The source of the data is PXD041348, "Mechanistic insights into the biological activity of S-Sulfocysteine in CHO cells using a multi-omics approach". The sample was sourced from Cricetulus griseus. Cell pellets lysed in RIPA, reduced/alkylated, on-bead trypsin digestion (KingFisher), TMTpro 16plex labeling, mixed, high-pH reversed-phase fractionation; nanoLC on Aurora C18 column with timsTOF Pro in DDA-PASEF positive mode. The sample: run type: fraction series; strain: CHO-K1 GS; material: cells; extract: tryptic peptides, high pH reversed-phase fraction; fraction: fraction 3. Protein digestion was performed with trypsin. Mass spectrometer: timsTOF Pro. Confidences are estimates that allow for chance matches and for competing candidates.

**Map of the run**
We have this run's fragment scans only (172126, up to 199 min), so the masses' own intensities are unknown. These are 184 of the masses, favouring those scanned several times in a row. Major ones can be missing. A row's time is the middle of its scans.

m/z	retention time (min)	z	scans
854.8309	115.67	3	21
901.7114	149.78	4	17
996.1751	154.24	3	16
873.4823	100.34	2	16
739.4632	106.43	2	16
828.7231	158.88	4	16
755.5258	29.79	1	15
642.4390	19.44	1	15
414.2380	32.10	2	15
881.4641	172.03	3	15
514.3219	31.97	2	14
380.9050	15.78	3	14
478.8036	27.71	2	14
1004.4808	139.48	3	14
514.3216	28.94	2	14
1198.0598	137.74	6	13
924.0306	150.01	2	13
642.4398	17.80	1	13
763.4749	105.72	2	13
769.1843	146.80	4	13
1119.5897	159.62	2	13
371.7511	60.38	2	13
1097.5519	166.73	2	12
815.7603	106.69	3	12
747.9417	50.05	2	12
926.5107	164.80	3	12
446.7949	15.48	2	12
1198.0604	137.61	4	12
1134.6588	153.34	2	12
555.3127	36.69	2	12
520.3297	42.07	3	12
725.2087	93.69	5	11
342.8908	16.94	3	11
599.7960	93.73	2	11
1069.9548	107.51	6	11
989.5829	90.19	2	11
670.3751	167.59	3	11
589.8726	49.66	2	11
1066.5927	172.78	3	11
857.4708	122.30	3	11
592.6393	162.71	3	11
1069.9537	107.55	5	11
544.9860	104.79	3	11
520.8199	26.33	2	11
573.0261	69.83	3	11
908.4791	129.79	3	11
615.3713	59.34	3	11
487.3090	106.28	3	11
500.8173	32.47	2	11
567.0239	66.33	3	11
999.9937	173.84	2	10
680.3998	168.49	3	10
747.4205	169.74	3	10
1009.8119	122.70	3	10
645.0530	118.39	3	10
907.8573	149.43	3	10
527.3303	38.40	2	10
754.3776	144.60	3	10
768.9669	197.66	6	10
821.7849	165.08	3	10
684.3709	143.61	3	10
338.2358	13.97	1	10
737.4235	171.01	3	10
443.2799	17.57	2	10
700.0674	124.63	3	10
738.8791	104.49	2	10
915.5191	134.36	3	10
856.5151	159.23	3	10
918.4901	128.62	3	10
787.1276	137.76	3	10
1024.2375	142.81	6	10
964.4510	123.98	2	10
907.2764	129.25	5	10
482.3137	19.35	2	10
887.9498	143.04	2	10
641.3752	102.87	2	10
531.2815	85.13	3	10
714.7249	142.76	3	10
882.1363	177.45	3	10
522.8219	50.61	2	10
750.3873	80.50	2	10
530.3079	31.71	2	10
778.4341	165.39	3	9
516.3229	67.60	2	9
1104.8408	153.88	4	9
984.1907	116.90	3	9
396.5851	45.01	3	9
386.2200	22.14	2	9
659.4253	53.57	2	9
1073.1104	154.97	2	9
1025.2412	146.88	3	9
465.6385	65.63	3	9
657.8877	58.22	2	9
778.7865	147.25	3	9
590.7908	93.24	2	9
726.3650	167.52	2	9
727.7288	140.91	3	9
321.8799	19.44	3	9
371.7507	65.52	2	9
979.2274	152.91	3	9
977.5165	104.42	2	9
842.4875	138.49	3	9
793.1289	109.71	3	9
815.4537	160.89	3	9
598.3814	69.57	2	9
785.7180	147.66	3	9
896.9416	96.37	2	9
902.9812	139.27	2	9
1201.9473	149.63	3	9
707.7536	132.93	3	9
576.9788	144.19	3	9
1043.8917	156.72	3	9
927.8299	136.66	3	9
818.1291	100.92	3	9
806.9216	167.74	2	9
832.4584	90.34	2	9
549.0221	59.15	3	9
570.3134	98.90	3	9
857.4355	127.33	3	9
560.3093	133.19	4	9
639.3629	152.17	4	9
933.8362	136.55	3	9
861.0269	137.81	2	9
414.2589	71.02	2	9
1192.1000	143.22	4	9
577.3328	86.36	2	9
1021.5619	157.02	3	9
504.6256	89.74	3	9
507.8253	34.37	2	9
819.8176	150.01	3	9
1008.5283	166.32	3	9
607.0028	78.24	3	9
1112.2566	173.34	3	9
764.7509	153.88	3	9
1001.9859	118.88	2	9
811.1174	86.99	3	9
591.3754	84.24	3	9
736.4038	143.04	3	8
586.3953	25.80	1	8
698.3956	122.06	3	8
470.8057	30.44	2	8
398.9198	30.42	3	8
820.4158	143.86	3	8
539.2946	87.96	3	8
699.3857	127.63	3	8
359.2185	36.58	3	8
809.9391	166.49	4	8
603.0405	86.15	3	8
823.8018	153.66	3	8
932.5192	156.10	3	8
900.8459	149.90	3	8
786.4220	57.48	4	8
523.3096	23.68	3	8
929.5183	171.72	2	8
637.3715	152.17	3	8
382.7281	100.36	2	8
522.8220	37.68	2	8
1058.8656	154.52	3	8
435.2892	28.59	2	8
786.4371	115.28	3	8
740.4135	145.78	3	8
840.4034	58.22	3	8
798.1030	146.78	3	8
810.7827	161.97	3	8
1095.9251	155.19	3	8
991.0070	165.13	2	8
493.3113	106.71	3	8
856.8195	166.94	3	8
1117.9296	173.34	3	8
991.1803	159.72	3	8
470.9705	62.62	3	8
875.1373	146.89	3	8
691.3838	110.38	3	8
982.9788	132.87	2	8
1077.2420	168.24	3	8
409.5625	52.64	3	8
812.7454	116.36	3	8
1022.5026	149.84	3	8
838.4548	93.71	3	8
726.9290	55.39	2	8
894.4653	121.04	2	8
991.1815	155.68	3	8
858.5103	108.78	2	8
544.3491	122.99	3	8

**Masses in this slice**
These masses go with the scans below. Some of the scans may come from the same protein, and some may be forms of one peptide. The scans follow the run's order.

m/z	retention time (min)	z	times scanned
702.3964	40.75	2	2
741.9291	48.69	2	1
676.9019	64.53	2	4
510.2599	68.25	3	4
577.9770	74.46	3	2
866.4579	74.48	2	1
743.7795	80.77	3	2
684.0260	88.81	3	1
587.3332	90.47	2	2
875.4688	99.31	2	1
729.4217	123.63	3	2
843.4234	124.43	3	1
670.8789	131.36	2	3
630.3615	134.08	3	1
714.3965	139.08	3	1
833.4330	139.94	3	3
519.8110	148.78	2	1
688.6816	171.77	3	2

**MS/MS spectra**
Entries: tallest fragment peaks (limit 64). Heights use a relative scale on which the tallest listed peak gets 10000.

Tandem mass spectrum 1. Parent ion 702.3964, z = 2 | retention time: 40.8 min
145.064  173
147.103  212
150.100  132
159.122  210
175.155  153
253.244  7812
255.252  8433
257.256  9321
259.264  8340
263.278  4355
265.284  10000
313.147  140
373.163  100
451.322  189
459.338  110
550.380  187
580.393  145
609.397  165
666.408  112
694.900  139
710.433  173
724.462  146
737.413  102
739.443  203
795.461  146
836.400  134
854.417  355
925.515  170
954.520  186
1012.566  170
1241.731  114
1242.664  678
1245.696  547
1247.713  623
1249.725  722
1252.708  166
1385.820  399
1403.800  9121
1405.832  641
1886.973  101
Assigned peaks:
ion	m/z
y1	451.322
y2	550.380
y4	724.462
y7	925.515
y8	1012.566
b7	854.417
b7-H2O	836.400
p	1403.800
Top hit: [+304.2071]-SSGGSSSVK[+304.2071]
Certainty: highly likely
Other possibilities: -
Source protein: Keratin, type II cytoskeletal 1 (KRT1, P04264, Homo sapiens) (or a close relative), a common contaminant

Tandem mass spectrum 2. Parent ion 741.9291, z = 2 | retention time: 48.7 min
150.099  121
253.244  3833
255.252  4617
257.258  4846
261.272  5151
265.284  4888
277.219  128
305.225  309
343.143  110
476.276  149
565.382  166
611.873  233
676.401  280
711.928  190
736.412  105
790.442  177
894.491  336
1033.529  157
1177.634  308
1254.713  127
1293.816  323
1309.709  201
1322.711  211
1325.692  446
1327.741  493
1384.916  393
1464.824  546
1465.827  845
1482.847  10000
Assigned peaks:
ion	m/z
y5	894.491
b2	476.276
b4	676.401
b5	790.442
p	1482.847
Top hit: [+304.2071]-NGLSNQNK[+304.2071]
Certainty: highly likely
Other possibilities: -
Source protein: Up-regulator of cell proliferation (Urgcp, A0A9J7J6E6)

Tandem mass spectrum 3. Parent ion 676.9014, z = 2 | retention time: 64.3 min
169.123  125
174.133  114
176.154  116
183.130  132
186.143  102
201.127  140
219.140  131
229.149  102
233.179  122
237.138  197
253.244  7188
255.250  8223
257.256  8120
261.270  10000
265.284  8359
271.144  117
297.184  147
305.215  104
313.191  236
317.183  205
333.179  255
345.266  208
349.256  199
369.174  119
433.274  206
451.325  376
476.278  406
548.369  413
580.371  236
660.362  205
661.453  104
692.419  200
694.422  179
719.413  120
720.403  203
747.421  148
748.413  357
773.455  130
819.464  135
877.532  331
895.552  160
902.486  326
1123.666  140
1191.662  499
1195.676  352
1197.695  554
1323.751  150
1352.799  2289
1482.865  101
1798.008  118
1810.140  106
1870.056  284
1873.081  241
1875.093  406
Assigned peaks:
ion	m/z
y1	451.325
y2	580.371
y5	877.532
b2	476.278
b4	660.362
b5	773.455
b6	902.486
p	1352.799
whole tag	305.215
Top hit: [+304.2071]-GNPSLEK[+304.2071]
Certainty: highly likely
Other possibilities: -
Source protein: HIRA-interacting protein 3 (Hirip3, G3I4I2)

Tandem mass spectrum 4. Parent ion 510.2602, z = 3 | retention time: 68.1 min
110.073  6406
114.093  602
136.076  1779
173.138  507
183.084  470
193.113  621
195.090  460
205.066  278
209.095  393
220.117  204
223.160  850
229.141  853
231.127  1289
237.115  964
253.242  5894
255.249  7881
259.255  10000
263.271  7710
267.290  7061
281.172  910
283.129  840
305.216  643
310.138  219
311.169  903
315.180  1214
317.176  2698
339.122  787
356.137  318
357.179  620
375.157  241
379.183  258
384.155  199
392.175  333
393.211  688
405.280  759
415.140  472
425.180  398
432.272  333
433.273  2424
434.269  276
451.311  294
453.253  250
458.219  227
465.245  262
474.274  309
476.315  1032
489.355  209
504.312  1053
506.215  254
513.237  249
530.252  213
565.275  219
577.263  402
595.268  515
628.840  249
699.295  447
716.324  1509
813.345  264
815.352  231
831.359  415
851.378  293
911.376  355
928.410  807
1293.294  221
Assigned peaks:
ion	m/z
y4	530.252
y5	716.324
y6	831.359
y7	928.410
y8++	513.237
b1	433.273
b2	504.312
y6-H2O	813.345
y7-NH3	911.376
a1	405.280
a2	476.315
immonium H	110.073
whole tag	305.216
Top hit: [+304.2071]-QAPPDWSHMR
Certainty: almost certain
Other possibilities: -
Source protein: HIRA-interacting protein 3 (Hirip3, G3I4I2)

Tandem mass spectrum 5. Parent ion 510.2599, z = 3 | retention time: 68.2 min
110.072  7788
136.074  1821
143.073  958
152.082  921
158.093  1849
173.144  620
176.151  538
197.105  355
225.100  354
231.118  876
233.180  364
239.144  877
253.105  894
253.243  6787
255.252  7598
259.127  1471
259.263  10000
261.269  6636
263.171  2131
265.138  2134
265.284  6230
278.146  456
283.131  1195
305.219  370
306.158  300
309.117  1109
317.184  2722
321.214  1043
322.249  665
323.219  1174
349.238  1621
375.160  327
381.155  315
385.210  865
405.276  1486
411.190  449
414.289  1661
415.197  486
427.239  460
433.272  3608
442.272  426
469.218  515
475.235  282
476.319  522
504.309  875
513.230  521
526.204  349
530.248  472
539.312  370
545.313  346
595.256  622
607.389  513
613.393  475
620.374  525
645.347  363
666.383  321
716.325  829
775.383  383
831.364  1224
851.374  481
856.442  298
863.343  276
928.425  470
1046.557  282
Same precursor as scan 4 and at about the same time. Recurring here: that scan's b1, b2, y4, y5, y6 and y8++.
Assigned peaks:
ion	m/z
y2	306.158
y4	530.248
y5	716.325
y6	831.364
y8++	513.230
b1	433.272
b2	504.309
y1-NH3	158.093
a1	405.276
a2	476.319
int. DWSH	526.204
immonium H	110.072
Top hit: [+304.2071]-QAPPDWSHMR
Certainty: almost certain
Other possibilities: -
Source protein: HIRA-interacting protein 3 (Hirip3, G3I4I2)

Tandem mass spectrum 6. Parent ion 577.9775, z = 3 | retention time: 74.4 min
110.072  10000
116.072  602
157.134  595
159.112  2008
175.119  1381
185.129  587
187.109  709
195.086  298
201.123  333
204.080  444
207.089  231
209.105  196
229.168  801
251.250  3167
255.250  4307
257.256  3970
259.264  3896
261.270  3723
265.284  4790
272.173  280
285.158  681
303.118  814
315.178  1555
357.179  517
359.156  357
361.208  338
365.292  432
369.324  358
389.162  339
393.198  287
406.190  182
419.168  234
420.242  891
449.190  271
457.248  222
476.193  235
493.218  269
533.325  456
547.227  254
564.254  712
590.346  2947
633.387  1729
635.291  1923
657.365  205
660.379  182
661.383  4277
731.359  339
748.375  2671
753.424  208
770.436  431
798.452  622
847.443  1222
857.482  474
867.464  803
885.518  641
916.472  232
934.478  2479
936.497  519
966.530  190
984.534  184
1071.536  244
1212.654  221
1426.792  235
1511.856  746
Assigned peaks:
ion	m/z
y1	175.119
y3	406.190
y4	493.218
y5	564.254
y6	635.291
y7	748.375
y8	847.443
y9	934.478
y10	1071.536
b1	420.242
b2	533.325
b3	590.346
b4	661.383
b7	984.534
y3-NH3	389.162
y3-NH3++	195.086
y4-NH3	476.193
y5-NH3	547.227
y9-H2O	916.472
b6-H2O	867.464
b7-H2O	966.530
a4	633.387
int. LA-CO	157.134
int. SV-CO	159.112
int. LA	185.129
int. SV	187.109
int. AH	209.105
immonium H	110.072
Top hit: [+304.2071]-DLGAHSVLAASC[+57.0215]AR
Certainty: almost certain
Other possibilities: -
Source protein: Protein THEM6 (Them6, G3I916)

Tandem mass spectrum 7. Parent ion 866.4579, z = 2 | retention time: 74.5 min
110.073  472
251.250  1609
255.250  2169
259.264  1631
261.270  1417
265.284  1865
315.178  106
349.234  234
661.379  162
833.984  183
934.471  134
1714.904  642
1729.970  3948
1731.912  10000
Assigned peaks:
ion	m/z
y9	934.471
b4	661.379
p	1731.912
immonium H	110.073
Top hit: [+304.2071]-DLGAHSVLAASC[+57.0215]AR
Certainty: about even
Other possibilities: -
Source protein: Protein THEM6 (Them6, G3I916), if the peptide is right

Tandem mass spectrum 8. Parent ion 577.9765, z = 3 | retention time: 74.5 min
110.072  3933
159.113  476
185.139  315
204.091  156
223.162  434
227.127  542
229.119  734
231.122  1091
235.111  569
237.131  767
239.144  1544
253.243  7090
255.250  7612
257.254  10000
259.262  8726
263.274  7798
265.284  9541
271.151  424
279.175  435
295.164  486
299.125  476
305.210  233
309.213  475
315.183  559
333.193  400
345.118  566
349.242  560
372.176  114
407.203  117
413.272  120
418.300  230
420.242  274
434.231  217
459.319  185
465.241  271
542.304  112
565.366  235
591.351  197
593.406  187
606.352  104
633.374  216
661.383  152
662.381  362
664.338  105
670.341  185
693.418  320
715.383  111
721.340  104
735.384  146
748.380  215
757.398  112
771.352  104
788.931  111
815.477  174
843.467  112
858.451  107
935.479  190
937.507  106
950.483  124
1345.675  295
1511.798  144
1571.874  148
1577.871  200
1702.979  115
The same precursor as scan 6 and at about the same time. The peaks in common include scan 6's b1, b4 and y7.
Assigned peaks:
ion	m/z
y7	748.380
b1	420.242
b4	661.383
b6-H2O++	434.231
immonium H	110.072
Top hit: [+304.2071]-DLGAHSVLAASC[+57.0215]AR
Certainty: about even
Other possibilities: -
Source protein: Protein THEM6 (Them6, G3I916), if the peptide is right

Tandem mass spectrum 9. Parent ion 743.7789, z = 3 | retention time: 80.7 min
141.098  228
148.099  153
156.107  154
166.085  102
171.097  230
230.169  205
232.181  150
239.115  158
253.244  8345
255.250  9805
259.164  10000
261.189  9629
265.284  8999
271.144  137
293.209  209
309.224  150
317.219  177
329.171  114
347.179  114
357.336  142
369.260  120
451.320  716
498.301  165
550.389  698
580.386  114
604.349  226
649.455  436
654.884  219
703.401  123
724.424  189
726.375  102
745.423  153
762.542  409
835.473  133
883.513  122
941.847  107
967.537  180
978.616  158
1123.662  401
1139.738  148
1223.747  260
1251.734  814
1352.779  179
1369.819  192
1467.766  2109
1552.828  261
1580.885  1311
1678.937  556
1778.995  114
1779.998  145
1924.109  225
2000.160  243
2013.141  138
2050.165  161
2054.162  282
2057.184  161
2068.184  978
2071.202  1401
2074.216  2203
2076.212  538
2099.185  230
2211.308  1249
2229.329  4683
Assigned peaks:
ion	m/z
y1	451.320
y2	550.389
y3	649.455
y4	762.542
y6	978.616
b1++	369.260
b3++	498.301
b4	1123.662
b5	1251.734
b6	1352.779
b7	1467.766
b8	1580.885
b10	1778.995
p	2229.329
b10 13C	1779.998
Top hit: [+304.2071]-K[+304.2071]EEQQTDLVVK[+304.2071]
Certainty: highly likely
Other possibilities: -
Source protein: HIRA-interacting protein 3 (Hirip3, G3I4I2)

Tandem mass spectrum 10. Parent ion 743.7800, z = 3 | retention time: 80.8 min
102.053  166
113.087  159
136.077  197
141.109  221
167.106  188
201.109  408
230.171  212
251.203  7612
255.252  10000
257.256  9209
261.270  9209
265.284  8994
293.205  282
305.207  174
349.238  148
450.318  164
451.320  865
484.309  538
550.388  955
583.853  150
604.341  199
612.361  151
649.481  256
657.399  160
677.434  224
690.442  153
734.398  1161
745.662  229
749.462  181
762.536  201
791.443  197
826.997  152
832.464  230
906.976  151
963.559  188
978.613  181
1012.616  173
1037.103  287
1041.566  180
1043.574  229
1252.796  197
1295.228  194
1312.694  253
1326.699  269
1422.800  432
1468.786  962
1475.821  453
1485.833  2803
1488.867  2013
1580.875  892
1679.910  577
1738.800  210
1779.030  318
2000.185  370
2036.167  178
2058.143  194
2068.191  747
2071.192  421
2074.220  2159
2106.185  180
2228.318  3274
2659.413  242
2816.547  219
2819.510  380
The same precursor as scan 9 and at about the same time. Recurring here: that scan's b8, b10, y1, y2, y4 and y6.
Assigned peaks:
ion	m/z
y1	451.320
y2	550.388
y4	762.536
y6	978.613
b7++	734.398
b8	1580.875
b10	1779.030
Top hit: [+304.2071]-K[+304.2071]EEQQTDLVVK[+304.2071]
Certainty: highly likely
Other possibilities: -
Source protein: HIRA-interacting protein 3 (Hirip3, G3I4I2)

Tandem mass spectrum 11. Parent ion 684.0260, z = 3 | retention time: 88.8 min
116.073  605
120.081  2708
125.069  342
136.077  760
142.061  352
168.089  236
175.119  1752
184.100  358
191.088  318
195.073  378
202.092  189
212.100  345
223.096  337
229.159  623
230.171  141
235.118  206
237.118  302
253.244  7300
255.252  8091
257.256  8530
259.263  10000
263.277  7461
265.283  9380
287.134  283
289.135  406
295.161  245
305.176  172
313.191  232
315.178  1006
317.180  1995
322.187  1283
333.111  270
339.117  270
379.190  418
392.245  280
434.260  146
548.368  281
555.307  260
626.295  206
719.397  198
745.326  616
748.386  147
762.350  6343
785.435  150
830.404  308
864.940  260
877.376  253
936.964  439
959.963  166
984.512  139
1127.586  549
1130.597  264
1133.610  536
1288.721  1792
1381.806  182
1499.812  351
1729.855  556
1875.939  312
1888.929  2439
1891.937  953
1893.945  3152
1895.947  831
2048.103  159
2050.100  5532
Assigned peaks:
ion	m/z
y1	175.119
y2	322.187
y6	762.350
y7	877.376
y9++	748.386
b1	392.245
b2	555.307
b5	1288.721
b7	1499.812
b9++	864.940
b10	1875.939
y6-NH3	745.326
immonium F	120.081
immonium Y	136.077
Top hit: [+304.2071]-SYWK[+304.2071]DPNNDFR
Certainty: almost certain
Other possibilities: -
Source protein: Thioredoxin domain-containing protein 17 (I79_013736, G3HSA7)

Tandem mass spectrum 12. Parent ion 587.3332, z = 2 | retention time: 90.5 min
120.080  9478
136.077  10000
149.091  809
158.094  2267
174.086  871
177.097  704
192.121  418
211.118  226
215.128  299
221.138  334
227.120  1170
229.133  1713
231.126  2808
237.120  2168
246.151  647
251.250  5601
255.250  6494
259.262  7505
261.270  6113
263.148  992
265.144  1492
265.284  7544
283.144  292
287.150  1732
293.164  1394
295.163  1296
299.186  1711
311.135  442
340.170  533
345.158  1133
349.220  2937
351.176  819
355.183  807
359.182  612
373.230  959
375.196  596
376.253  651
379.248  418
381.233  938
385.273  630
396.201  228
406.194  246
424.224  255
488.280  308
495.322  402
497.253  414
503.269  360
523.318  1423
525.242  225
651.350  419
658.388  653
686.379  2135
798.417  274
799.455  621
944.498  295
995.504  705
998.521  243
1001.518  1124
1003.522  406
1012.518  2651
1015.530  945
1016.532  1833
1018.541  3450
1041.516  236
Assigned peaks:
ion	m/z
y3	375.196
y4	488.280
y5	651.350
y6	798.417
b1	376.253
b2	523.318
b3	686.379
b4	799.455
y1-NH3	158.094
y2-NH3	229.133
a2	495.322
a3	658.388
int. YLE	406.194
int. FYL	424.224
immonium F	120.080
immonium Y	136.077
Top hit: [+304.2071]-AFYLEAR
Certainty: highly likely
Other possibilities: -
Source protein: Protein THEM6 (Them6, G3I916)

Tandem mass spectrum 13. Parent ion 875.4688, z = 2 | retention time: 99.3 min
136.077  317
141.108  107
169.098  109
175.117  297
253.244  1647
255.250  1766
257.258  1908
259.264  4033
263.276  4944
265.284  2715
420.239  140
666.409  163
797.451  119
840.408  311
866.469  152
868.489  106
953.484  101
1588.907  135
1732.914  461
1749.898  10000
Assigned peaks:
ion	m/z
y3	666.409
y4	797.451
b1	420.239
b4	840.408
b5	953.484
p-H2O++	866.469
immonium Y	136.077
Top hit: [+304.2071]-DYQELMNTK[+304.2071]
Certainty: highly likely
Other possibilities: -
Source protein: Keratin, type II cytoskeletal 1 (KRT1, P04264, Homo sapiens) (or a close relative), a common contaminant

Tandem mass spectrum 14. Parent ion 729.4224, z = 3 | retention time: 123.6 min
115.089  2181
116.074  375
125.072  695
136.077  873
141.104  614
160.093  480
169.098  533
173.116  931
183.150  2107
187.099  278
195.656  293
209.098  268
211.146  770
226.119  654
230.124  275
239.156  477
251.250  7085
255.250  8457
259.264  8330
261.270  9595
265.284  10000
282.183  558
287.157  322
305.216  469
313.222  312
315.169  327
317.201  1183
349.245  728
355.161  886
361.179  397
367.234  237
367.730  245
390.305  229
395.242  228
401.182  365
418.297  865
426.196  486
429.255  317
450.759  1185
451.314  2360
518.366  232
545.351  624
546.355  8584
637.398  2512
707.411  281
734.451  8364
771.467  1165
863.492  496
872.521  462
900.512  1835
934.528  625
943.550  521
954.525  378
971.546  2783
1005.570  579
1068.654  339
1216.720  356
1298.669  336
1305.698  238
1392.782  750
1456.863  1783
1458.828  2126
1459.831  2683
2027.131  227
Assigned peaks:
ion	m/z
y1	451.314
y2	637.398
y3	734.451
y3++	367.730
y4	863.492
y5	934.528
y6	1005.570
b1	418.297
b2	546.355
b4	771.467
b5	900.512
b6	971.546
b6-NH3	954.525
a1	390.305
a2	518.366
a6	943.550
int. APL	282.183
int. PQE	355.161
int. PQEA	426.196
whole tag	305.216
Top hit: [+304.2071]-LQPQEAPLAAEPWK[+304.2071]
Certainty: almost certain
Other possibilities: -
Source protein: NF-kappa-B inhibitor alpha (Nfkbia, A0A8C2N0N7)

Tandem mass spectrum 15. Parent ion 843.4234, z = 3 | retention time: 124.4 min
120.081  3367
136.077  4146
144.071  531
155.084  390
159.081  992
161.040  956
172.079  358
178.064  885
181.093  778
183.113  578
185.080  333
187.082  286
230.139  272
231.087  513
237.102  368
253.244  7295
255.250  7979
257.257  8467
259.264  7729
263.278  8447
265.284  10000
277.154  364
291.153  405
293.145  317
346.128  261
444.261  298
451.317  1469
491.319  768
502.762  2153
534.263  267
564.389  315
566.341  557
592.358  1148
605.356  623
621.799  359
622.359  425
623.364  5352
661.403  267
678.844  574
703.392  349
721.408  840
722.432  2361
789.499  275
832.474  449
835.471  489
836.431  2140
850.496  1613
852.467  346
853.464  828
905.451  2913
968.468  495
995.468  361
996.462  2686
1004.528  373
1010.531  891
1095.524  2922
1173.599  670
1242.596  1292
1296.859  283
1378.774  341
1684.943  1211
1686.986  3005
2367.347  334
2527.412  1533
Assigned peaks:
ion	m/z
y1	451.317
y2	566.341
y3	623.364
y4	722.432
y5	850.496
y6	1010.531
y7	1173.599
b2	491.319
b3	592.358
b4	721.408
b5	836.431
b6	996.462
b7	1095.524
b8	1242.596
y3-H2O	605.356
y5-H2O	832.474
b4-H2O	703.392
a6	968.468
immonium F	120.081
immonium Y	136.077
Top hit: [+304.2071]-SVTEDC[+57.0215]VFIYC[+57.0215]QVGDK[+304.2071]
Certainty: almost certain
Other possibilities: -
Source protein: Thioredoxin domain-containing protein 17 (I79_013736, G3HSA7)

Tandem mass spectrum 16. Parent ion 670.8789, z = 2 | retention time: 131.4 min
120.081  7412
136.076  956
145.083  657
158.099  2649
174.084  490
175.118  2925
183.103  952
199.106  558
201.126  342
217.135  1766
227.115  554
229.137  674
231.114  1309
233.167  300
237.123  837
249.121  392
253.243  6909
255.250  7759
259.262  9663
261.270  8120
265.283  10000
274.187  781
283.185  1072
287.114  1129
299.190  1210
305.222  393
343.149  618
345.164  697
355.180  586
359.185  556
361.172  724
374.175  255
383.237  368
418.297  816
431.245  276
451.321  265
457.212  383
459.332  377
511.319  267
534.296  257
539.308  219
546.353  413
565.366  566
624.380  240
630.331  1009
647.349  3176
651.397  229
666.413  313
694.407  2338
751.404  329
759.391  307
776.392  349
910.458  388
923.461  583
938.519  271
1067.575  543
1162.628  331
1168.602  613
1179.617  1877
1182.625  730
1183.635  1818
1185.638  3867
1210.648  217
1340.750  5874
Assigned peaks:
ion	m/z
y1	175.118
y2	274.187
y5	647.349
y6	776.392
y7	923.461
b1	418.297
b2	565.366
b3	694.407
b6	1067.575
a3	666.413
p	1340.750
immonium F	120.081
Top hit: [+304.2071]-LFEPFEVR
Certainty: almost certain
Other possibilities: -
Source protein: Protein THEM6 (Them6, G3I916)

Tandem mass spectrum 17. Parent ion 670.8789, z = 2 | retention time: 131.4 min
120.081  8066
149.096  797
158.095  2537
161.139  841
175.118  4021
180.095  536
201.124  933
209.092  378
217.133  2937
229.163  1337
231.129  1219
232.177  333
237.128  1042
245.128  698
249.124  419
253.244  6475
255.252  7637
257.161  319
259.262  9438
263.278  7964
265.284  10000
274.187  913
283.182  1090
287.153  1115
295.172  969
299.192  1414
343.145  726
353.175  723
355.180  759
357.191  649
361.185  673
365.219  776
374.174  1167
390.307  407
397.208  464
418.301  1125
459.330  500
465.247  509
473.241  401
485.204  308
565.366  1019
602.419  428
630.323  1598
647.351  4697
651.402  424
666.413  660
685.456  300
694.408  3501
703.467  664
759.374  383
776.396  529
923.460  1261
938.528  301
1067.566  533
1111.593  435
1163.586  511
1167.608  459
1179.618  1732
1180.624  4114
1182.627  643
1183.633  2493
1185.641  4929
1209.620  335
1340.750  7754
The same precursor as scan 16 and at about the same time. Shared peaks include scan 16's b2, b3, b6, y1, y2, y5, y6 and y7.
Assigned peaks:
ion	m/z
y1	175.118
y2	274.187
y5	647.351
y6	776.396
y7	923.460
b1	418.301
b2	565.366
b3	694.408
b5	938.528
b6	1067.566
y2-NH3	257.161
y5-NH3	630.323
a1	390.307
a3	666.413
p	1340.750
int. PFEV	473.241
immonium F	120.081
Top hit: [+304.2071]-LFEPFEVR
Certainty: almost certain
Other possibilities: -
Source protein: Protein THEM6 (Them6, G3I916)

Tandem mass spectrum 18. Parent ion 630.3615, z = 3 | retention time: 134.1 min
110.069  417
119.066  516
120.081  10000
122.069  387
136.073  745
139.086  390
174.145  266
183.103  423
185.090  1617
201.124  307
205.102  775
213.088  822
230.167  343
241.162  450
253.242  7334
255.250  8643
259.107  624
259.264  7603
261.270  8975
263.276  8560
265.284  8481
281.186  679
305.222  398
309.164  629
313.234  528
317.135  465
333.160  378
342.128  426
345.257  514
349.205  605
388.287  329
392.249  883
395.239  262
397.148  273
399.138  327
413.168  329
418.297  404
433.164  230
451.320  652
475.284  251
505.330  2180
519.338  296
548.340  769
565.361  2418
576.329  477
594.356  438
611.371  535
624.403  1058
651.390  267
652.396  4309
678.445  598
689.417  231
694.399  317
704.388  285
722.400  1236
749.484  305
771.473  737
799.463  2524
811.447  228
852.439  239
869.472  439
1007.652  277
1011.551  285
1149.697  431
Assigned peaks:
ion	m/z
y1	451.320
y2	565.361
y3	678.445
y4	749.484
b1	392.249
b2	505.330
b3	652.396
b4	799.463
b6	1011.551
y2-NH3	548.340
a3	624.403
a4	771.473
int. PDE	342.128
int. PDEA	413.168
immonium F	120.081
Top hit: [+304.2071]-SLFFPDEAINK[+304.2071]
Certainty: almost certain
Other possibilities: -
Source protein: Glutamate--cysteine ligase (Gclc, A0A9J7FTX9)

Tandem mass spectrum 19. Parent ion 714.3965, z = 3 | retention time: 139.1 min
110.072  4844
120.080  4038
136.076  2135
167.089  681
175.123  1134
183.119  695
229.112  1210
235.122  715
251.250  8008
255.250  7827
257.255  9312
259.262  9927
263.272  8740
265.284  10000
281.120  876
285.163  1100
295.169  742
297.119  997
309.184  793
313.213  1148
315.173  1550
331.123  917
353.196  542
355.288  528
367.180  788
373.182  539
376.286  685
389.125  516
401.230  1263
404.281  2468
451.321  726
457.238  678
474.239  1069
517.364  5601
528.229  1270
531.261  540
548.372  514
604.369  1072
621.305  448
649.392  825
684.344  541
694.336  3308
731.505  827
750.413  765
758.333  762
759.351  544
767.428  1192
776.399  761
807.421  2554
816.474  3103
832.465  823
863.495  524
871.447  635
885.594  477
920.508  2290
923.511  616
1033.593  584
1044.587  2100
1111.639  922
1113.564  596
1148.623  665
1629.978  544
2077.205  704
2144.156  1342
Assigned peaks:
ion	m/z
y4	474.239
y6	758.333
b1	404.281
b2	517.364
b5	816.474
b7	1044.587
y4-NH3++	229.112
y6-CH4SO	694.336
y7-CH4SO	807.421
a1	376.286
immonium H	110.072
Top hit: [+304.2071]-VLPSDLDLLLHM[+15.9949]NNAR
Certainty: highly likely
Other possibilities: -
Source protein: Protein THEM6 (Them6, G3I916)

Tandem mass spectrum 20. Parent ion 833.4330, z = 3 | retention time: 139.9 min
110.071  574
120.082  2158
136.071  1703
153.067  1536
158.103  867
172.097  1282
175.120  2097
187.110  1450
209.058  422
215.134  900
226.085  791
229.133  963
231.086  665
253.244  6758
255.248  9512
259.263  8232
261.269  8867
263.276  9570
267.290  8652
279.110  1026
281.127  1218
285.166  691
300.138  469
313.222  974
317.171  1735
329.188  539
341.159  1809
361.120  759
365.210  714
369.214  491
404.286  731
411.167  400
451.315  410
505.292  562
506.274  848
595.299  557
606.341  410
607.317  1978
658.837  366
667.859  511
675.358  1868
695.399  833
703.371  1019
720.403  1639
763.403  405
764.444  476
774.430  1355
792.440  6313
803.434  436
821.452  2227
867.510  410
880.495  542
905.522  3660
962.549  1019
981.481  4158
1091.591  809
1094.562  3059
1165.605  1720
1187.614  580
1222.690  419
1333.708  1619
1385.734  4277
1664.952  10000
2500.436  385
Assigned peaks:
ion	m/z
y1	175.120
y4	506.274
y5	607.317
y6	720.403
y7	821.452
y8	981.481
y9	1094.562
y10	1165.605
b2	505.292
b3	606.341
b5	792.440
b6	905.522
b7	962.549
b8	1091.591
b10	1333.708
y6-NH3	703.371
y7-H2O	803.434
b4-H2O	675.358
b5-H2O	774.430
b9-H2O	1187.614
a5	764.444
immonium F	120.082
Top hit: [+304.2071]-EATSVLGENQALC[+57.0215]TITSFPR
Certainty: almost certain
Other possibilities: -
Source protein: Glutamate--cysteine ligase (Gclc, A0A9J7FTX9)

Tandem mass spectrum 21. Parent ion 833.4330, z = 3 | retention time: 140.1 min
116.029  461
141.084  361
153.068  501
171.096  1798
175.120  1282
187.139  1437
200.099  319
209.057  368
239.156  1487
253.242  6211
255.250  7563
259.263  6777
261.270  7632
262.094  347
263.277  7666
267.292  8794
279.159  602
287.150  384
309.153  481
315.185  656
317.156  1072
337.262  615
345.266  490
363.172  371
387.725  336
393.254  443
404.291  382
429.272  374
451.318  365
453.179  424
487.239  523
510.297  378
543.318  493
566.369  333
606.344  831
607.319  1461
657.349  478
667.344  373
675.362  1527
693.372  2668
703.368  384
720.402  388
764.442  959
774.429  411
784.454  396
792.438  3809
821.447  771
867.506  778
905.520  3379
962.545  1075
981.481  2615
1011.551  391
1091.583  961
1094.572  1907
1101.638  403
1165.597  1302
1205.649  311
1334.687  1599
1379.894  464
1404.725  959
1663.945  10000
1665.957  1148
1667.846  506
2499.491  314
The same precursor as scan 20 and at about the same time. Recurring here: that scan's b8, y1, y5, y6, y7, y8, y9 and y10.
Assigned peaks:
ion	m/z
y1	175.120
y5	607.319
y6	720.402
y7	821.447
y8	981.481
y9	1094.572
y10	1165.597
b3	606.344
b4	693.372
b5	792.438
b6	905.520
b7	962.545
b8	1091.583
b9	1205.649
b11	1404.725
y6-NH3	703.368
b4-H2O	675.362
b5-H2O	774.429
a5	764.442
Top hit: [+304.2071]-EATSVLGENQALC[+57.0215]TITSFPR
Certainty: almost certain
Other possibilities: -
Source protein: Glutamate--cysteine ligase (Gclc, A0A9J7FTX9)

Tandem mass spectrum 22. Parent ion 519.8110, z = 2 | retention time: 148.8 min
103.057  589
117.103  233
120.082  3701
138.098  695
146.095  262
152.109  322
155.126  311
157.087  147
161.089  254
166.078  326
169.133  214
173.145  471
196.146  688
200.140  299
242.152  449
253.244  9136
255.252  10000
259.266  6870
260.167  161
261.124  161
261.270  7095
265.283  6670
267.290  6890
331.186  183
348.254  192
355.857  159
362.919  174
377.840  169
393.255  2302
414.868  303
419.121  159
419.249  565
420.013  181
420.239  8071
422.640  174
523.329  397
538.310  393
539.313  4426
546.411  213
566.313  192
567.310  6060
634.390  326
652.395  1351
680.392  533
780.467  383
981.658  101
Assigned peaks: no assignments
Top hit: none found

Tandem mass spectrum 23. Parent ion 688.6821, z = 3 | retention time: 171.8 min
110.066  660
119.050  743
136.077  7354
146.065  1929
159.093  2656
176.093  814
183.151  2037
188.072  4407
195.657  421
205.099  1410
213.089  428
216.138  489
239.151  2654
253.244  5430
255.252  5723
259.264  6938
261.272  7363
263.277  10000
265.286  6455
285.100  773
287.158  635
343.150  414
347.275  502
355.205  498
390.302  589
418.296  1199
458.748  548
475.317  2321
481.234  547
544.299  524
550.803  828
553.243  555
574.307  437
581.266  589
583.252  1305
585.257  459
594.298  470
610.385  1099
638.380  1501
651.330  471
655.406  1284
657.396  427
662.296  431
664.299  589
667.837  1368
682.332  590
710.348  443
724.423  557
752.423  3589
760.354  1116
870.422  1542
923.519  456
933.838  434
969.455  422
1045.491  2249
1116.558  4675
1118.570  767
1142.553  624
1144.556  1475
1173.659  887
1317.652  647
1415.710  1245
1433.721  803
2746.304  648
Assigned peaks: no assignments
Top hit: no confident match

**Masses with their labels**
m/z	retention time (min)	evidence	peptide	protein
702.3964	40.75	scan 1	[+304.2071]-SSGGSSSVK[+304.2071]	KRT1 of Homo sapiens (or a close relative), a contaminant
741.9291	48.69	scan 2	[+304.2071]-NGLSNQNK[+304.2071]	Urgcp
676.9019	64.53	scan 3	[+304.2071]-GNPSLEK[+304.2071]	Hirip3
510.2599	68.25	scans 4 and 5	[+304.2071]-QAPPDWSHMR	Hirip3
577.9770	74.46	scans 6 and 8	[+304.2071]-DLGAHSVLAASC[+57.0215]AR	Them6
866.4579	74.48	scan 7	[+304.2071]-DLGAHSVLAASC[+57.0215]AR (uncertain)	Them6, if the peptide is right
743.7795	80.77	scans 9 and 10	[+304.2071]-K[+304.2071]EEQQTDLVVK[+304.2071]	Hirip3
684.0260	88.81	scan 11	[+304.2071]-SYWK[+304.2071]DPNNDFR	Thioredoxin domain-containing protein 17 (G3HSA7)
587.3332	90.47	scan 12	[+304.2071]-AFYLEAR	Them6
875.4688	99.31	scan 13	[+304.2071]-DYQELMNTK[+304.2071]	KRT1 of Homo sapiens (or a close relative), a contaminant
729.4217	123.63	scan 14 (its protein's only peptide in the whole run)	[+304.2071]-LQPQEAPLAAEPWK[+304.2071]	Nfkbia (rests on one peptide)
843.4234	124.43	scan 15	[+304.2071]-SVTEDC[+57.0215]VFIYC[+57.0215]QVGDK[+304.2071]	Thioredoxin domain-containing protein 17 (G3HSA7)
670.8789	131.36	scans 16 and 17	[+304.2071]-LFEPFEVR	Them6
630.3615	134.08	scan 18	[+304.2071]-SLFFPDEAINK[+304.2071]	Gclc
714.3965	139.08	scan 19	[+304.2071]-VLPSDLDLLLHM[+15.9949]NNAR	Them6
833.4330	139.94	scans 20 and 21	[+304.2071]-EATSVLGENQALC[+57.0215]TITSFPR	Gclc
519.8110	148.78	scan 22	unassigned	-
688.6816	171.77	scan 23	unassigned	-

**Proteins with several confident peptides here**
- Scans 1 and 13: 2 peptides of Keratin, type II cytoskeletal 1 (KRT1, P04264, Homo sapiens), a common contaminant. These scans cover residues 464-472 and 625-633 of its 644 residues.
- Scans 3, 4, 5, 9 and 10: 3 peptides of HIRA-interacting protein 3 (Hirip3, G3I4I2). These scans cover residues 137-147, 460-466 and 527-536 of its 546 residues.
- Scans 6, 12, 16, 17 and 19: 4 peptides of Protein THEM6 (Them6, G3I916). These scans cover residues 54-69, 93-106, 113-120 and 130-136 of its 208 residues. Scans 7 and 8 may belong here too.
- Scans 11 and 15: 2 peptides of Thioredoxin domain-containing protein 17 (I79_013736, G3HSA7). These scans cover residues 112-138 of its 176 residues.
- Scans 18, 20 and 21: 2 peptides of Glutamate--cysteine ligase (Gclc, A0A9J7FTX9). These scans cover residues 216-235 and 258-268 of its 723 residues.